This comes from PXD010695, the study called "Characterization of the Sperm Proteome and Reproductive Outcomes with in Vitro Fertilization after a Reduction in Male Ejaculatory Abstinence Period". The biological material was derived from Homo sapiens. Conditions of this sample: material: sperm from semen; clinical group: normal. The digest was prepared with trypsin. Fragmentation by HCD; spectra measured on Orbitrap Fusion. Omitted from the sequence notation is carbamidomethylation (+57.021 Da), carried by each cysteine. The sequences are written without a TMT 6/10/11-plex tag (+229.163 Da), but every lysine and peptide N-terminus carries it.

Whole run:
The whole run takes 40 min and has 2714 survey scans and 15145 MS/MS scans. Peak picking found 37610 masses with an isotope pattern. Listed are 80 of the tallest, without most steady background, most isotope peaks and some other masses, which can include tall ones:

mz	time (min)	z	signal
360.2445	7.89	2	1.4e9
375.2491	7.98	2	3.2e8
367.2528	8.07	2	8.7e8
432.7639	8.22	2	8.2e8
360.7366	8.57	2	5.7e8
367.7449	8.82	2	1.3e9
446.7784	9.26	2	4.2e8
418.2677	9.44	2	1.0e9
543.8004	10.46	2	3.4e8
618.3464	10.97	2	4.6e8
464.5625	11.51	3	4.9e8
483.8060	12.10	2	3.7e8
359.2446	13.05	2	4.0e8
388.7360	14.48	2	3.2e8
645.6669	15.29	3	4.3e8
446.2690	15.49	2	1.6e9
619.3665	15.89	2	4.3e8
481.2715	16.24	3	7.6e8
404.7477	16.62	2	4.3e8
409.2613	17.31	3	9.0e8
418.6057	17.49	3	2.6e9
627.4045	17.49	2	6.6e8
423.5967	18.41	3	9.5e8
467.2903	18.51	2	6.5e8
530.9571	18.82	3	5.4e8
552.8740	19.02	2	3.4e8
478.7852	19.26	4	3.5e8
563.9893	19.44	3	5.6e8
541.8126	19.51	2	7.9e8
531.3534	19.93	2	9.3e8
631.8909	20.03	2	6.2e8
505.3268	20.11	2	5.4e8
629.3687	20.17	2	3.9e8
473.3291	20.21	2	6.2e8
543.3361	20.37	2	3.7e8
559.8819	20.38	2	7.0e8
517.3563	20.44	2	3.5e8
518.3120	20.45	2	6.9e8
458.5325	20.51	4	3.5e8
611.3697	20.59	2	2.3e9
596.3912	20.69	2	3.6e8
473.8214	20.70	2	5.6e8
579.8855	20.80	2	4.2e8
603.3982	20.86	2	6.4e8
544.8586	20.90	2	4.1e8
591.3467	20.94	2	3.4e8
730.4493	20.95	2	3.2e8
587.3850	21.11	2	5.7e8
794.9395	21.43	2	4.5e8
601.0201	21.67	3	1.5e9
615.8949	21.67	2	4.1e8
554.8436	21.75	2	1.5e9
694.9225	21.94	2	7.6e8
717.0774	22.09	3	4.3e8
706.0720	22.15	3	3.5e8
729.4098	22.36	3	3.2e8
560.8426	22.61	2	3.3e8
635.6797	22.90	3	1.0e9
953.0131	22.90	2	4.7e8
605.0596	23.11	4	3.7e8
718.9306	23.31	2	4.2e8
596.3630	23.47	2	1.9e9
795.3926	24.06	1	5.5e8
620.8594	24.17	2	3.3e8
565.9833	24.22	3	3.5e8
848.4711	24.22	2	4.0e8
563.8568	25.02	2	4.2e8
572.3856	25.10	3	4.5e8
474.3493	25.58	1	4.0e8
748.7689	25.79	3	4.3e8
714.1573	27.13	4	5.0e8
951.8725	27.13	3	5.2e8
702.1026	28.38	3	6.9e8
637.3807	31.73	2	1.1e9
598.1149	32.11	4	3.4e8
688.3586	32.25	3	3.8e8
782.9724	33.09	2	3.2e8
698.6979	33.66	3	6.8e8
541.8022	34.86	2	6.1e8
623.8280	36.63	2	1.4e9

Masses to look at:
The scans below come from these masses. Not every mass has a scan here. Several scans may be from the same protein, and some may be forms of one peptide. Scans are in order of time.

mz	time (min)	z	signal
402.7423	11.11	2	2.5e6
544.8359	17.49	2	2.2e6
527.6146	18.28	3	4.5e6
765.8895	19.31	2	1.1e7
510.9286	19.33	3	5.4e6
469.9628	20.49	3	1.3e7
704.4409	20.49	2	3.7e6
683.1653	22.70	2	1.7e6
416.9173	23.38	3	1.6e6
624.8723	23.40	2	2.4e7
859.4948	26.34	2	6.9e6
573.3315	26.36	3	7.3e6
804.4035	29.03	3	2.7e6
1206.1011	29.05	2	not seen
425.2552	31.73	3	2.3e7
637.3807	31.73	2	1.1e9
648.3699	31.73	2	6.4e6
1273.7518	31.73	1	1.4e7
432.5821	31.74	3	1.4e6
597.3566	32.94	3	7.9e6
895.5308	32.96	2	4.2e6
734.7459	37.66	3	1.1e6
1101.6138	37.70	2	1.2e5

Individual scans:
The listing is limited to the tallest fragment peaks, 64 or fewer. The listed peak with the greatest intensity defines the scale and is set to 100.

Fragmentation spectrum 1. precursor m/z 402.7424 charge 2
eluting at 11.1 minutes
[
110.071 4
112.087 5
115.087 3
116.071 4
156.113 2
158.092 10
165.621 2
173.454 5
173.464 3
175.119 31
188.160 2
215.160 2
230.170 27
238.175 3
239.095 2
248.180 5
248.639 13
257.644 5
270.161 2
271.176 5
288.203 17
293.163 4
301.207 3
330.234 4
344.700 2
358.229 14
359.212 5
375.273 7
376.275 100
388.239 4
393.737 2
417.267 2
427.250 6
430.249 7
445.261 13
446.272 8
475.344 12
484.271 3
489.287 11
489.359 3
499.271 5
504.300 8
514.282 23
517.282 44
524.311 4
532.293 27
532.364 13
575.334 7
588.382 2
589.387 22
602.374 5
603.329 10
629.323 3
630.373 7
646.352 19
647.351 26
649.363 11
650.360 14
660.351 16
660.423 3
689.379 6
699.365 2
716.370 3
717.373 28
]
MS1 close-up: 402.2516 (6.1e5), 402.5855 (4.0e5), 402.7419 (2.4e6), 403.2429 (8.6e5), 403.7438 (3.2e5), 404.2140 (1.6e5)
Annotated peaks: -
What it could be: unknown

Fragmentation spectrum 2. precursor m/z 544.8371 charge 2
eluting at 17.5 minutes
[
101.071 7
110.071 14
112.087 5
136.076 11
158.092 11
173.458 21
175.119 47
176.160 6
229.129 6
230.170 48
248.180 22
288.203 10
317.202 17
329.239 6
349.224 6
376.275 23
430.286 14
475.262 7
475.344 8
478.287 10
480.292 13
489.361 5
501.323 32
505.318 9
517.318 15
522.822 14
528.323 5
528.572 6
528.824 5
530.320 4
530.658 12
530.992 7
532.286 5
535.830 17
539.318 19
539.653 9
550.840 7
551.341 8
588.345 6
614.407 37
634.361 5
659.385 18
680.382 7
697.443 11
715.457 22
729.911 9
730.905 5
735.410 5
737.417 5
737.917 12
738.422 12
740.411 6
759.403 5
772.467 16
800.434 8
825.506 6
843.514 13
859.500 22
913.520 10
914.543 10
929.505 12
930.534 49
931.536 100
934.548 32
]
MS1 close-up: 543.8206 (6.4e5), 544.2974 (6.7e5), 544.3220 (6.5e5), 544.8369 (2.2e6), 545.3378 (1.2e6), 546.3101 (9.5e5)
Annotated peaks: 101.071 = immonium Q, 112.087 = immonium R-NH3, 158.092 = y1-NH3, 175.119 = y1, 229.129 = y2-NH3, 230.170 = intact tag, 317.202 = b1, 430.286 = b2, 475.262 = y4, 501.323 = b3, 535.830 = p-H2O²⁺, 588.345 = y5, 614.407 = b4, 659.385 = y6, 697.443 = b5-H2O, 715.457 = b5, 772.467 = y7, 825.506 = b6-H2O, 843.514 = b6, 914.543 = b7
What it could be: {"SIALTQAR": "very high"}
Protein: Serine palmitoyltransferase 1 (SPTLC1, O15269)

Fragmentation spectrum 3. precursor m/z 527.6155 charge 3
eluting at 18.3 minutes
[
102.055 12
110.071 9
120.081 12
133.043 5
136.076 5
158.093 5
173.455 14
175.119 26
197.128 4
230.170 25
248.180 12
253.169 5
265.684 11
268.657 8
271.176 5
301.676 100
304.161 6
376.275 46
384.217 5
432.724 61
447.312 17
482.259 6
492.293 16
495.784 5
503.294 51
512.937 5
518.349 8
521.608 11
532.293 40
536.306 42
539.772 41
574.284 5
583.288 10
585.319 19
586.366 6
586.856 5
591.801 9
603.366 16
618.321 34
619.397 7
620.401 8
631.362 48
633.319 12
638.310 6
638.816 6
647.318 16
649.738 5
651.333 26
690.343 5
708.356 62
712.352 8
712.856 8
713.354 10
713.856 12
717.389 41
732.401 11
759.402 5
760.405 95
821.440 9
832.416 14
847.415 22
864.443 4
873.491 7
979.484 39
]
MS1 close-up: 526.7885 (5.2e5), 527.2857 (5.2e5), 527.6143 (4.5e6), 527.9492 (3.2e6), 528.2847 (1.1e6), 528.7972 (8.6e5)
Annotated peaks: 120.081 = immonium F, 158.093 = y1-NH3, 175.119 = y1, 230.170 = intact tag, 271.176 = y2-NH3, 301.676 = b3²⁺, 432.724 = b5²⁺, 482.259 = b6²⁺, 503.294 = y4, 521.608 = p-H2O³⁺, 539.772 = b7²⁺, 574.284 = b8-H2O²⁺, 583.288 = b8²⁺, 585.319 = b3-NH3, 618.321 = y5, 638.310 = b9-H2O²⁺, 638.816 = b9-H2O²⁺ M+1, 647.318 = b9²⁺, 717.389 = y6, 832.416 = y7, 847.415 = b5-NH3, 864.443 = b5, 979.484 = y8
What it could be: {"RTDFDVDSQIR": "very high"}
Protein: Cilia- and flagella-associated protein 44 (CFAP44, Q96MT7)

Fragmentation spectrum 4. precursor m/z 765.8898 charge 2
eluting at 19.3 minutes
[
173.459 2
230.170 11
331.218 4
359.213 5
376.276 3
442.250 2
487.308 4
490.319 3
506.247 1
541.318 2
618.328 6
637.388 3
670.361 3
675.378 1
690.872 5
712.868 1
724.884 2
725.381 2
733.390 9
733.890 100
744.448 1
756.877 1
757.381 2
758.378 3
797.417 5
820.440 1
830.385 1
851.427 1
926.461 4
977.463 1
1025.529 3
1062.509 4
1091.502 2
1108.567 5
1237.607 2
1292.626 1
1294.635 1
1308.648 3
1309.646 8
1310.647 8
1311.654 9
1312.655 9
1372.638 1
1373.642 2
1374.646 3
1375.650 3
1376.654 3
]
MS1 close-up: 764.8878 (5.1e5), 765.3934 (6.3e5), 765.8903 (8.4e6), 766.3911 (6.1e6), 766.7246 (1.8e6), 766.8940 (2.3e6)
Annotated peaks: 230.170 = intact tag, 331.218 = a1, 359.213 = b1, 376.276 = y1, 442.250 = b2-CH4SO, 490.319 = y2, 506.247 = b2, 541.318 = b3-CH4SO, 637.388 = y3, 670.361 = b4-CH4SO, 733.890 = p-CH4SO²⁺, 756.877 = p-H2O²⁺, 757.381 = p-NH3²⁺, 797.417 = y4, 830.385 = b5-CH4SO, 926.461 = y5, 977.463 = b6-CH4SO, 1025.529 = y6, 1091.502 = b7-CH4SO, 1108.567 = y7-CH4SO
What it could be: {"EM(ox)VECFNK": "high"}
Protein: Delta(3,5)-Delta(2,4)-dienoyl-CoA isomerase, mitochondrial (ECH1, Q13011)

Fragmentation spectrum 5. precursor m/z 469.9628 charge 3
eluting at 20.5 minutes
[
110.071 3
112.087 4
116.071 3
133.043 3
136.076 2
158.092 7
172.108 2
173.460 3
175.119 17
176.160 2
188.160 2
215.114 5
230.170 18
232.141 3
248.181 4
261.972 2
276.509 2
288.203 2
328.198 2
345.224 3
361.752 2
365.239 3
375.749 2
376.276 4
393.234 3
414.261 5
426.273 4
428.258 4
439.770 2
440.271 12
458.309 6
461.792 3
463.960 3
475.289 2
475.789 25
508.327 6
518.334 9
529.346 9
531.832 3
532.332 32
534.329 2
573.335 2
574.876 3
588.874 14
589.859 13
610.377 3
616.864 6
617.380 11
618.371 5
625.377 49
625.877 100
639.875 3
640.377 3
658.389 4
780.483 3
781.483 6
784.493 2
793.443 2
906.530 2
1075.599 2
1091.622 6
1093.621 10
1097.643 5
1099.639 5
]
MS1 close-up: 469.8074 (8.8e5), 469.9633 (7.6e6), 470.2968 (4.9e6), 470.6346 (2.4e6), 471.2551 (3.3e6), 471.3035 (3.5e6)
Annotated peaks: 112.087 = immonium R-NH3, 136.076 = immonium Y, 158.092 = y1-NH3, 175.119 = y1, 215.114 = y2-NH3, 230.170 = intact tag, 232.141 = y2, 328.198 = y3-NH3, 345.224 = y3, 365.239 = a1, 375.749 = b2²⁺, 393.234 = b1, 440.271 = b3²⁺, 458.309 = y4, 463.960 = p-H2O³⁺, 475.789 = b4²⁺, 508.327 = y7²⁺, 529.346 = y5, 532.332 = b5²⁺, 588.874 = b6²⁺, 617.380 = b7²⁺, 640.377 = y6-H2O, 658.389 = y6
What it could be: {"YKEALLGR": "very high"}
Protein: Rho GDP-dissociation inhibitor 1 (ARHGDIA, P52565)

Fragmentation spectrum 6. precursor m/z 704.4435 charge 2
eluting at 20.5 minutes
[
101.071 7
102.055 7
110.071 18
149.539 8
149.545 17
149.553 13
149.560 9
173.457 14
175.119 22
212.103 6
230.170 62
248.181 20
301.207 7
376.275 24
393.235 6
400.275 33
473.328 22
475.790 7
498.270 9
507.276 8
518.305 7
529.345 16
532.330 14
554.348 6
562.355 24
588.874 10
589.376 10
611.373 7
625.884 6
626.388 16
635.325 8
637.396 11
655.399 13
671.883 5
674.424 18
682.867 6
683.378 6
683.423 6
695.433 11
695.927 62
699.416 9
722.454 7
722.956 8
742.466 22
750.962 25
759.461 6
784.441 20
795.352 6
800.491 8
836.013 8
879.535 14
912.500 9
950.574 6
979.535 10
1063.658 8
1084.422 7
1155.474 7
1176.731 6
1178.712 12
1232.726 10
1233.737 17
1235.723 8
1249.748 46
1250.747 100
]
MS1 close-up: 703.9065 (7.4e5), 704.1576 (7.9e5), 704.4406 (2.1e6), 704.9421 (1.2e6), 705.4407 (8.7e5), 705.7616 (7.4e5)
The same neutral mass as scan 5, at another charge and at about the same time. Shared peaks include scan 5's b1, b4²⁺, b5²⁺, b6²⁺, y1 and y5.
Annotated peaks: 102.055 = immonium E, 175.119 = y1, 230.170 = intact tag, 393.235 = b1, 475.790 = b4²⁺, 529.345 = y5, 532.330 = b5²⁺, 588.874 = b6²⁺, 589.376 = b6²⁺ M+1, 695.433 = p-H2O²⁺, 695.927 = p-NH3²⁺, 879.535 = b3, 950.574 = b4, 1063.658 = b5, 1176.731 = b6
What it could be: {"YKEALLGR": "very high"}
Protein: Rho GDP-dissociation inhibitor 1 (ARHGDIA, P52565)

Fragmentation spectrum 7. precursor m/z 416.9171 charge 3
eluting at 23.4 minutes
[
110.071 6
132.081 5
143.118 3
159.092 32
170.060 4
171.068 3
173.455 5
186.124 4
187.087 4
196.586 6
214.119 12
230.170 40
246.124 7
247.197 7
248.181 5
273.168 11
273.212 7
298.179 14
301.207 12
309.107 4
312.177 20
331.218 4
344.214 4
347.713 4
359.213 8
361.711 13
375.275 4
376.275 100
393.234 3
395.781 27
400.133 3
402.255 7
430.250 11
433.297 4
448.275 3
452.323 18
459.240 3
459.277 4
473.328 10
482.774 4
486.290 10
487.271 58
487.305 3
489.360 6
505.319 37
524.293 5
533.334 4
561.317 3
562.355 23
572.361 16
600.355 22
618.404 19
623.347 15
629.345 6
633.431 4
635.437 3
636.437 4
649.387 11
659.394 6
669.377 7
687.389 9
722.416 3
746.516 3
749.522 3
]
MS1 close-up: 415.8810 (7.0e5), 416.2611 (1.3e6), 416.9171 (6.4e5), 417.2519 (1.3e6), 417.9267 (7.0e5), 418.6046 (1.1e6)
Annotated peaks: 159.092 = immonium W, 230.170 = intact tag, 273.168 = y2-NH3²⁺, 331.218 = a1, 359.213 = b1, 376.275 = y1, 402.255 = a2, 430.250 = b2, 459.277 = a3, 487.271 = b3, 562.355 = y2, 572.361 = a4, 600.355 = b4, 649.387 = y3, 659.394 = a5, 669.377 = b5-H2O, 687.389 = b5
What it could be: {"EAGLSWK": "high"}
Protein: Eukaryotic translation initiation factor 4 gamma 1 (EIF4G1, Q04637)

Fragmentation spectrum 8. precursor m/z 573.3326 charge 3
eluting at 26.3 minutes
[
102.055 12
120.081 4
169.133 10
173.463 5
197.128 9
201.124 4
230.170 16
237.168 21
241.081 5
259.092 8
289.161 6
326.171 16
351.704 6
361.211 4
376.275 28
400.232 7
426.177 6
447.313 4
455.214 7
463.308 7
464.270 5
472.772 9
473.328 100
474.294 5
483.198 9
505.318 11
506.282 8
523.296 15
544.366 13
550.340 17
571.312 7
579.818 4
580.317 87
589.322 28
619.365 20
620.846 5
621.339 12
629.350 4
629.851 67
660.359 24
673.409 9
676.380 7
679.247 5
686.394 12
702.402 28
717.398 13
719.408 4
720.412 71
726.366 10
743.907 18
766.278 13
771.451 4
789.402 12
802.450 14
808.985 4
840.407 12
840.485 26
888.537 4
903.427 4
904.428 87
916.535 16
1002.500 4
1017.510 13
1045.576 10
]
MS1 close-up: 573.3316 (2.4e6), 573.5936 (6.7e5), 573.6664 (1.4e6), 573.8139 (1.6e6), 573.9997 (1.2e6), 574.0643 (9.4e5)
Annotated peaks: 102.055 = immonium E, 120.081 = immonium F, 230.170 = intact tag, 237.168 = y2²⁺, 326.171 = int. PVE, 376.275 = y1, 455.214 = int. PVEE, 473.328 = y2, 506.282 = b2, 544.366 = y3, 619.365 = b3, 673.409 = y4, 702.402 = b4-H2O, 720.412 = b4, 802.450 = y5, 888.537 = a6, 916.535 = b6, 1045.576 = b7
What it could be: {"EFLTPVEEAPK": "very high"}
Protein: Rho GDP-dissociation inhibitor 1 (ARHGDIA, P52565) (or a close relative)

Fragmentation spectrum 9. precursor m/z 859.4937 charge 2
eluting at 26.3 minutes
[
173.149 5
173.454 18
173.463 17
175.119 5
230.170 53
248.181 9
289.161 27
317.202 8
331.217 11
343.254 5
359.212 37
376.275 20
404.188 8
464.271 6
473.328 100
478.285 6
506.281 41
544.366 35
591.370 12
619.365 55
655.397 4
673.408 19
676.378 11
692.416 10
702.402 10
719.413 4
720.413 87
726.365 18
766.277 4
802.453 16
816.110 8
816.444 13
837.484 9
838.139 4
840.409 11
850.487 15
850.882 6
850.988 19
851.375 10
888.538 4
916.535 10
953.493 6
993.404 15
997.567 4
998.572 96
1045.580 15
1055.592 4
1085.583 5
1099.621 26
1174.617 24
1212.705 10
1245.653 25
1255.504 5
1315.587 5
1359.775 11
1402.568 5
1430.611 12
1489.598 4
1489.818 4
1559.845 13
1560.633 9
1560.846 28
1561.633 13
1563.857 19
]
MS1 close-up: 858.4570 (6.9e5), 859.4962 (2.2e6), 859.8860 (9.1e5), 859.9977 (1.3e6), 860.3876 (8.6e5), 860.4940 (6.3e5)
The same neutral mass as scan 8, in a different charge state and at about the same time. The peaks in common include scan 8's b4, b6, b7, y1, y2, y3, y4 and y5.
Annotated peaks: 230.170 = intact tag, 331.217 = a1, 359.212 = b1, 376.275 = y1, 473.328 = y2, 478.285 = a2, 506.281 = b2, 544.366 = y3, 591.370 = a3, 619.365 = b3, 655.397 = y4-H2O, 673.408 = y4, 692.416 = a4, 702.402 = b4-H2O, 720.413 = b4, 802.453 = y5, 850.487 = p-H2O²⁺, 850.988 = p-H2O²⁺ M+1, 888.538 = a6, 916.535 = b6, 998.572 = y7, 1045.580 = b7, 1099.621 = y8, 1174.617 = b8, 1212.705 = y9, 1245.653 = b9, 1359.775 = y10
What it could be: {"EFLTPVEEAPK": "very high"}
Protein: Rho GDP-dissociation inhibitor 1 (ARHGDIA, P52565) (or a close relative)

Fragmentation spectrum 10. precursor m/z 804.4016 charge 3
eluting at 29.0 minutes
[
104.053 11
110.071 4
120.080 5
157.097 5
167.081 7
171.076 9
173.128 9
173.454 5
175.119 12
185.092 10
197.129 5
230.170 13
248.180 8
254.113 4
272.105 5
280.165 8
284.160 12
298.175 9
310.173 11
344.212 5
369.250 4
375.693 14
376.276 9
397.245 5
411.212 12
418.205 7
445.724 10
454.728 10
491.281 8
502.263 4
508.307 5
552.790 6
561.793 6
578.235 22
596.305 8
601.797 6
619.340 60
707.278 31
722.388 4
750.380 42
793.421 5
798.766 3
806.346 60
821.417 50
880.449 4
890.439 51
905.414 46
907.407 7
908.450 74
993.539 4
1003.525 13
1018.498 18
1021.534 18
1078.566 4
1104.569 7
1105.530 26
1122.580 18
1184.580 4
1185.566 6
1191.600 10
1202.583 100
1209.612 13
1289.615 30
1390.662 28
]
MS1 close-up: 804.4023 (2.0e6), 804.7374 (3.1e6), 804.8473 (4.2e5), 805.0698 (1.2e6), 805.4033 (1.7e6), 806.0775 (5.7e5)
Annotated peaks: 104.053 = immonium M, 120.080 = immonium F, 157.097 = int. SP-CO, 167.081 = int. SP-H2O, 175.119 = y1, 185.092 = int. SP, 230.170 = intact tag, 280.165 = int. PSL-H2O, 298.175 = int. PSL, 344.212 = b1, 397.245 = int. PSLV, 418.205 = y4, 491.281 = b2, 578.235 = y5, 601.797 = y11²⁺, 619.340 = b3, 707.278 = y6, 722.388 = a4, 750.380 = b4, 793.421 = a5, 806.346 = y7, 821.417 = b5, 880.449 = a6, 890.439 = b6-H2O, 905.414 = y8, 908.450 = b6, 993.539 = a7, 1003.525 = b7-H2O, 1018.498 = y9, 1021.534 = b7, 1104.569 = b8-H2O, 1105.530 = y10, 1122.580 = b8, 1184.580 = y11-H2O, 1185.566 = y11-NH3, 1191.600 = b9-H2O, 1202.583 = y11, 1209.612 = b9, 1289.615 = y12, 1390.662 = y13
What it could be: {"NFQMASITSPSLVVECGGER": "very high"}
Protein: Myoferlin (MYOF, Q9NZM1)

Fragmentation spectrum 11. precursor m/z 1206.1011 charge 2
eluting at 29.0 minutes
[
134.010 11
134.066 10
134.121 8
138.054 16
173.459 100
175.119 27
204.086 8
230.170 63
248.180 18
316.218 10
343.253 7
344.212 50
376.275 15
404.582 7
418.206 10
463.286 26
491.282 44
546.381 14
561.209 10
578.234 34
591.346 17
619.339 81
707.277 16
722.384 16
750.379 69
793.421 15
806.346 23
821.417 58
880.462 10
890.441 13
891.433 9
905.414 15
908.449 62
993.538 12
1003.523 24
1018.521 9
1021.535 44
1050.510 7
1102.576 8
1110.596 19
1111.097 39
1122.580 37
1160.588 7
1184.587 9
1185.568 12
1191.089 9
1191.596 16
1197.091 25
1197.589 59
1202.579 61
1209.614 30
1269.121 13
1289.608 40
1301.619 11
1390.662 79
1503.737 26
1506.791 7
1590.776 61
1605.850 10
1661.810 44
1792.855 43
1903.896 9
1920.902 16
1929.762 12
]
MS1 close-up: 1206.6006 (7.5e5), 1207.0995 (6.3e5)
The same neutral mass as scan 10, at another charge and at about the same time. Shared peaks include that scan's y4, y5, y6, y7, y8, y11, y12 and y13.
Annotated peaks: 175.119 = y1, 230.170 = intact tag, 316.218 = a1, 344.212 = b1, 418.206 = y4, 463.286 = a2, 491.282 = b2, 561.209 = y5-NH3, 578.234 = y5, 591.346 = a3, 619.339 = b3, 707.277 = y6, 722.384 = a4, 750.379 = b4, 793.421 = a5, 806.346 = y7, 821.417 = b5, 890.441 = b6-H2O, 905.414 = y8, 908.449 = b6, 993.538 = a7, 1003.523 = b7-H2O, 1021.535 = b7, 1122.580 = b8, 1191.596 = b9-H2O, 1197.091 = p-H2O²⁺, 1197.589 = p-NH3²⁺, 1202.579 = y11, 1209.614 = b9, 1289.608 = y12, 1390.662 = y13, 1503.737 = y14, 1506.791 = b12, 1590.776 = y15, 1605.850 = b13, 1661.810 = y16, 1792.855 = y17, 1903.896 = y18-NH3, 1920.902 = y18
What it could be: {"NFQMASITSPSLVVECGGER": "very high"}
Protein: Myoferlin (MYOF, Q9NZM1)

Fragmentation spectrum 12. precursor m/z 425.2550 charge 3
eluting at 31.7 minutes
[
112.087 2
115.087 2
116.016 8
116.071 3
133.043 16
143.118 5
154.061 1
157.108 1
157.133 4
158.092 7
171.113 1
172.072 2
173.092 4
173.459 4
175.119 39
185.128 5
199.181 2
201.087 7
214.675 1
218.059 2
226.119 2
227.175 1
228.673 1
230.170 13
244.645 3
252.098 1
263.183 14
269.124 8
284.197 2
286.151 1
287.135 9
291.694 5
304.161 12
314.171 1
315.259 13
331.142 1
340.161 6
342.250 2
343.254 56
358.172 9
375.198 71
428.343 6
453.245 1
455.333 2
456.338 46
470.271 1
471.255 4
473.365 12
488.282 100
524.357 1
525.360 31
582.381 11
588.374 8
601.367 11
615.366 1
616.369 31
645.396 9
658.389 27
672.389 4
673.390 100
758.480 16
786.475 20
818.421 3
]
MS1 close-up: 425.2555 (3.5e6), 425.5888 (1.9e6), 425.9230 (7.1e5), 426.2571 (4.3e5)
Annotated peaks: 112.087 = immonium R-NH3, 133.043 = immonium C(cam), 143.118 = int. GL-CO, 157.108 = y1-H2O, 157.133 = int. LA-CO, 158.092 = y1-NH3, 171.113 = int. GL, 173.092 = int. AE-CO, 175.119 = y1, 185.128 = int. LA, 199.181 = int. LL-CO, 201.087 = int. AE, 218.059 = int. CG, 227.175 = int. LL, 230.170 = intact tag, 244.645 = y4²⁺, 284.197 = int. GLL, 286.151 = y2-H2O, 287.135 = y2-NH3, 304.161 = y2, 314.171 = int. LAE, 315.259 = a1, 331.142 = int. LCG, 343.254 = b1, 358.172 = y3-NH3, 375.198 = y3, 428.343 = a2, 456.338 = b2, 470.271 = y4-H2O, 471.255 = y4-NH3, 488.282 = y4, 588.374 = a3, 601.367 = y5, 616.369 = b3, 645.396 = a4, 658.389 = y6, 673.390 = b4, 758.480 = a5, 786.475 = b5, 818.421 = y7
What it could be: {"LLCGLLAER": "very high"}
Protein: Macrophage migration inhibitory factor (MIF, P14174)

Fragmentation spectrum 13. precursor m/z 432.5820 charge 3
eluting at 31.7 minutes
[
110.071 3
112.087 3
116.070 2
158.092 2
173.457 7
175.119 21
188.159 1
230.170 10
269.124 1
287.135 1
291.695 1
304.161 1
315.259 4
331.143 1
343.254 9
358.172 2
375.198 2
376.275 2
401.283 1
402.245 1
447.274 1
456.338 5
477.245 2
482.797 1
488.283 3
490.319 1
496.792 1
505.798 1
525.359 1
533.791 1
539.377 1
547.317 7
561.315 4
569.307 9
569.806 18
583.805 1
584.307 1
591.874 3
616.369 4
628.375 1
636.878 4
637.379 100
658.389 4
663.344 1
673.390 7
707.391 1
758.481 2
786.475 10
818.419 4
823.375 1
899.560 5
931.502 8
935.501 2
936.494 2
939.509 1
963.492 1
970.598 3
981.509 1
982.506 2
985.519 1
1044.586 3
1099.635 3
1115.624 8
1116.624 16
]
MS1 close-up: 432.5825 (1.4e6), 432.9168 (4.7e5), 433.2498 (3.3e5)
Relative to scan 12, the neutral mass is about 21.98 Da heavier. Shared peaks include scan 12's b1, b2, b3, b4, b5 and y1.
Annotated peaks: 112.087 = immonium R-NH3, 158.092 = y1-NH3, 175.119 = y1, 230.170 = intact tag, 315.259 = a1, 331.143 = int. LCG, 343.254 = b1, 456.338 = b2, 477.245 = y8²⁺, 616.369 = b3, 663.344 = y6-NH3, 673.390 = b4, 758.481 = a5, 786.475 = b5, 823.375 = y7-NH3, 899.560 = b6, 970.598 = b7
What it could be: {"LLCGLLAER with a sodium ion in place of a proton (+21.982 Da) (unlocalised)": "high"}
Protein: Macrophage migration inhibitory factor (MIF, P14174)

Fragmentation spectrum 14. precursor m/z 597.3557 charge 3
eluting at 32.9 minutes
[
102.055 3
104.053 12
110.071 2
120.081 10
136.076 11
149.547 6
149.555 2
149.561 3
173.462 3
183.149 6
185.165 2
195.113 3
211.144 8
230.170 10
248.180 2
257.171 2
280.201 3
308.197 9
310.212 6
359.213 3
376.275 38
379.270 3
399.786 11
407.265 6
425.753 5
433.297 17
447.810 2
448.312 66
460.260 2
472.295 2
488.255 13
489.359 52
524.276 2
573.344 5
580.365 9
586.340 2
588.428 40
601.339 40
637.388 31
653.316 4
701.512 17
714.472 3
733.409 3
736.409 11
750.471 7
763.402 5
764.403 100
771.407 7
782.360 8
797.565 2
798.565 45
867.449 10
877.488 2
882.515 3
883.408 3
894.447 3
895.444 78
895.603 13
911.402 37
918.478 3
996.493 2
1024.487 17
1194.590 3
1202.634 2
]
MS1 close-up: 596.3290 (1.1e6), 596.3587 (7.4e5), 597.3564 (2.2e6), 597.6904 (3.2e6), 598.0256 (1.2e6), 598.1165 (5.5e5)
Annotated peaks: 102.055 = immonium E, 104.053 = immonium M, 136.076 = immonium Y, 183.149 = int. PL-CO, 195.113 = int. PP, 211.144 = int. PL, 230.170 = intact tag, 308.197 = int. PPL, 310.212 = int. PLV, 359.213 = b1, 376.275 = y1, 399.786 = y5²⁺, 407.265 = int. PPLV, 448.312 = y6²⁺, 460.260 = a2, 488.255 = b2, 489.359 = y2, 573.344 = a3, 588.428 = y3, 601.339 = b3, 701.512 = y4, 736.409 = a4, 764.403 = b4, 798.565 = y5, 867.449 = a5, 895.444 = b5, 1202.634 = b8
What it could be: {"EELYMPPLVIK": "very high"}
Protein: Myoferlin (MYOF, Q9NZM1)

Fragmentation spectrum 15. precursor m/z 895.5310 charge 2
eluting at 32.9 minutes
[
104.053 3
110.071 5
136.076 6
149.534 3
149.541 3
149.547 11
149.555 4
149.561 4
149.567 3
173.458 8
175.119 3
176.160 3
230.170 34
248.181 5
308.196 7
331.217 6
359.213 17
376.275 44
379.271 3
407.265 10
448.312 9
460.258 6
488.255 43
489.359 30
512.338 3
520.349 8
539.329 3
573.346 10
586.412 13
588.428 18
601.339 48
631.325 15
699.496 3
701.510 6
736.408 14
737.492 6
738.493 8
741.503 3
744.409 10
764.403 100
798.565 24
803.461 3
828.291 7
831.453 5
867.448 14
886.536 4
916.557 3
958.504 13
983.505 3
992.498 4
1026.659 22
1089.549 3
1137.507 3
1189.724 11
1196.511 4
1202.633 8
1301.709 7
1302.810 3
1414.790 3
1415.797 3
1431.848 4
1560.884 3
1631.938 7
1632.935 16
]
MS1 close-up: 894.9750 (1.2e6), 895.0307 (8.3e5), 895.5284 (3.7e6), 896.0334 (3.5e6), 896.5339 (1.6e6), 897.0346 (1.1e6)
Same neutral mass as scan 14, at another charge and at about the same time. Recurring here: scan 14's b4, b8, y1, y2, y3, y4, y5 and y6²⁺.
Annotated peaks: 104.053 = immonium M, 136.076 = immonium Y, 230.170 = intact tag, 308.196 = int. PPL, 331.217 = a1, 359.213 = b1, 376.275 = y1, 407.265 = int. PPLV, 448.312 = y6²⁺, 460.258 = a2, 488.255 = b2, 489.359 = y2, 520.349 = int. PPLVI, 573.346 = a3, 588.428 = y3, 601.339 = b3, 701.510 = y4, 736.408 = a4, 764.403 = b4, 798.565 = y5, 992.498 = b6, 1026.659 = y7, 1089.549 = b7, 1189.724 = y8, 1202.633 = b8, 1301.709 = b9, 1302.810 = y9, 1414.790 = b10, 1415.797 = b10 M+1, 1431.848 = y10
What it could be: {"EELYMPPLVIK": "very high"}
Protein: Myoferlin (MYOF, Q9NZM1)

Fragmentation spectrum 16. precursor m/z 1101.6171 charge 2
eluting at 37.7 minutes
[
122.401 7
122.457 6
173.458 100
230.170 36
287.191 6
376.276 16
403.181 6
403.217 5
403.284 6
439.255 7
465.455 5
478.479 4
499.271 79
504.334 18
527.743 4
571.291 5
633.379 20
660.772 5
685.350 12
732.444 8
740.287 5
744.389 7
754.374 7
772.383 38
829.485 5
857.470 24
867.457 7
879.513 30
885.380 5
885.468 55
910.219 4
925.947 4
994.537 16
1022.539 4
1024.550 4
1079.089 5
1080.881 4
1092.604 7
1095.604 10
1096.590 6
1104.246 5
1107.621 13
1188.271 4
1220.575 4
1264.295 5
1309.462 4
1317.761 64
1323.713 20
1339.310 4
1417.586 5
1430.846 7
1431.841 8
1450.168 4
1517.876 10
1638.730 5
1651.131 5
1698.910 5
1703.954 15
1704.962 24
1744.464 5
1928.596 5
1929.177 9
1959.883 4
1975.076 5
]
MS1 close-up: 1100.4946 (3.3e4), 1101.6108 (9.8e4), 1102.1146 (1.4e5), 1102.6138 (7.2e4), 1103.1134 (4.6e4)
Annotated peaks: 230.170 = intact tag, 287.191 = b1, 376.276 = y1, 439.255 = int. PILD, 499.271 = b3, 504.334 = y2, 633.379 = y3, 685.350 = b4, 732.444 = y4, 744.389 = a5, 754.374 = b5-H2O, 772.383 = b5, 857.470 = a6, 867.457 = b6-H2O, 879.513 = y5, 885.468 = b6, 994.537 = y6, 1092.604 = p-H2O²⁺, 1095.604 = b8, 1107.621 = y7, 1317.761 = y9, 1323.713 = b10, 1430.846 = y10, 1431.841 = y10 M+1, 1517.876 = y11, 1703.954 = y12, 1704.962 = y12 M+1
What it could be: {"GPDWSIPILDFVEQK": "very high"}
Protein: Cilia- and flagella-associated protein 36 (CFAP36, Q96G28)

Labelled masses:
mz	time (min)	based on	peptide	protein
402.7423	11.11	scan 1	unlabelled	-
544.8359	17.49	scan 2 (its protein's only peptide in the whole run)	SIALTQAR	SPTLC1 (rests on one peptide)
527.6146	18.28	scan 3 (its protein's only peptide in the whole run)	RTDFDVDSQIR	CFAP44 (rests on one peptide)
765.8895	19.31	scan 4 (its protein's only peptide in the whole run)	EM(ox)VECFNK	ECH1 (rests on one peptide)
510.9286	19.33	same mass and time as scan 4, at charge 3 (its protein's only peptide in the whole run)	EM(ox)VECFNK	ECH1 (rests on one peptide)
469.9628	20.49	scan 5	YKEALLGR	ARHGDIA
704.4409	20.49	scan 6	YKEALLGR	ARHGDIA
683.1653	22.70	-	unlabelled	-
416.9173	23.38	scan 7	EAGLSWK	EIF4G1
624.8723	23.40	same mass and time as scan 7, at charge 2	EAGLSWK	EIF4G1
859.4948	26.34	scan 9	EFLTPVEEAPK	ARHGDIA (or a close relative)
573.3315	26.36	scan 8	EFLTPVEEAPK	ARHGDIA (or a close relative)
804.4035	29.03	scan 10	NFQMASITSPSLVVECGGER	MYOF
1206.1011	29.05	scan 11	NFQMASITSPSLVVECGGER	MYOF
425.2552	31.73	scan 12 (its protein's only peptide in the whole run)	LLCGLLAER	MIF (rests on one peptide)
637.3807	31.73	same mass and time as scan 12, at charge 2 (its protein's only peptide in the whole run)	LLCGLLAER	MIF (rests on one peptide)
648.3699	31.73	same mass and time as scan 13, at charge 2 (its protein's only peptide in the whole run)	LLCGLLAER and a sodium ion in place of a proton (+21.982 Da), position not fixed by the fragments	MIF (rests on one peptide)
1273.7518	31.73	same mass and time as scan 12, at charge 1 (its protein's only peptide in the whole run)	LLCGLLAER	MIF (rests on one peptide)
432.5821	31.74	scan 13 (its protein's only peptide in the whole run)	LLCGLLAER and a sodium ion in place of a proton (+21.982 Da), position not fixed by the fragments	MIF (rests on one peptide)
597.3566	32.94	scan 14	EELYMPPLVIK	MYOF
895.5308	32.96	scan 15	EELYMPPLVIK	MYOF
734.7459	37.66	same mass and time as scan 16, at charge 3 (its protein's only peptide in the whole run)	GPDWSIPILDFVEQK	CFAP36 (rests on one peptide)
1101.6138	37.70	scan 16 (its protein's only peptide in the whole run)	GPDWSIPILDFVEQK	CFAP36 (rests on one peptide)

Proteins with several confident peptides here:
- Scans 5, 6, 8 and 9: 2 peptides of Rho GDP-dissociation inhibitor 1 (ARHGDIA, P52565). These scans cover residues 51-58 and 157-167 of its 204 residues. 1 of the peptides could also come from a close relative.
- Scans 10, 11, 14 and 15: 2 peptides of Myoferlin (MYOF, Q9NZM1). These scans cover residues 1318-1337 and 1366-1376 of its 2061 residues.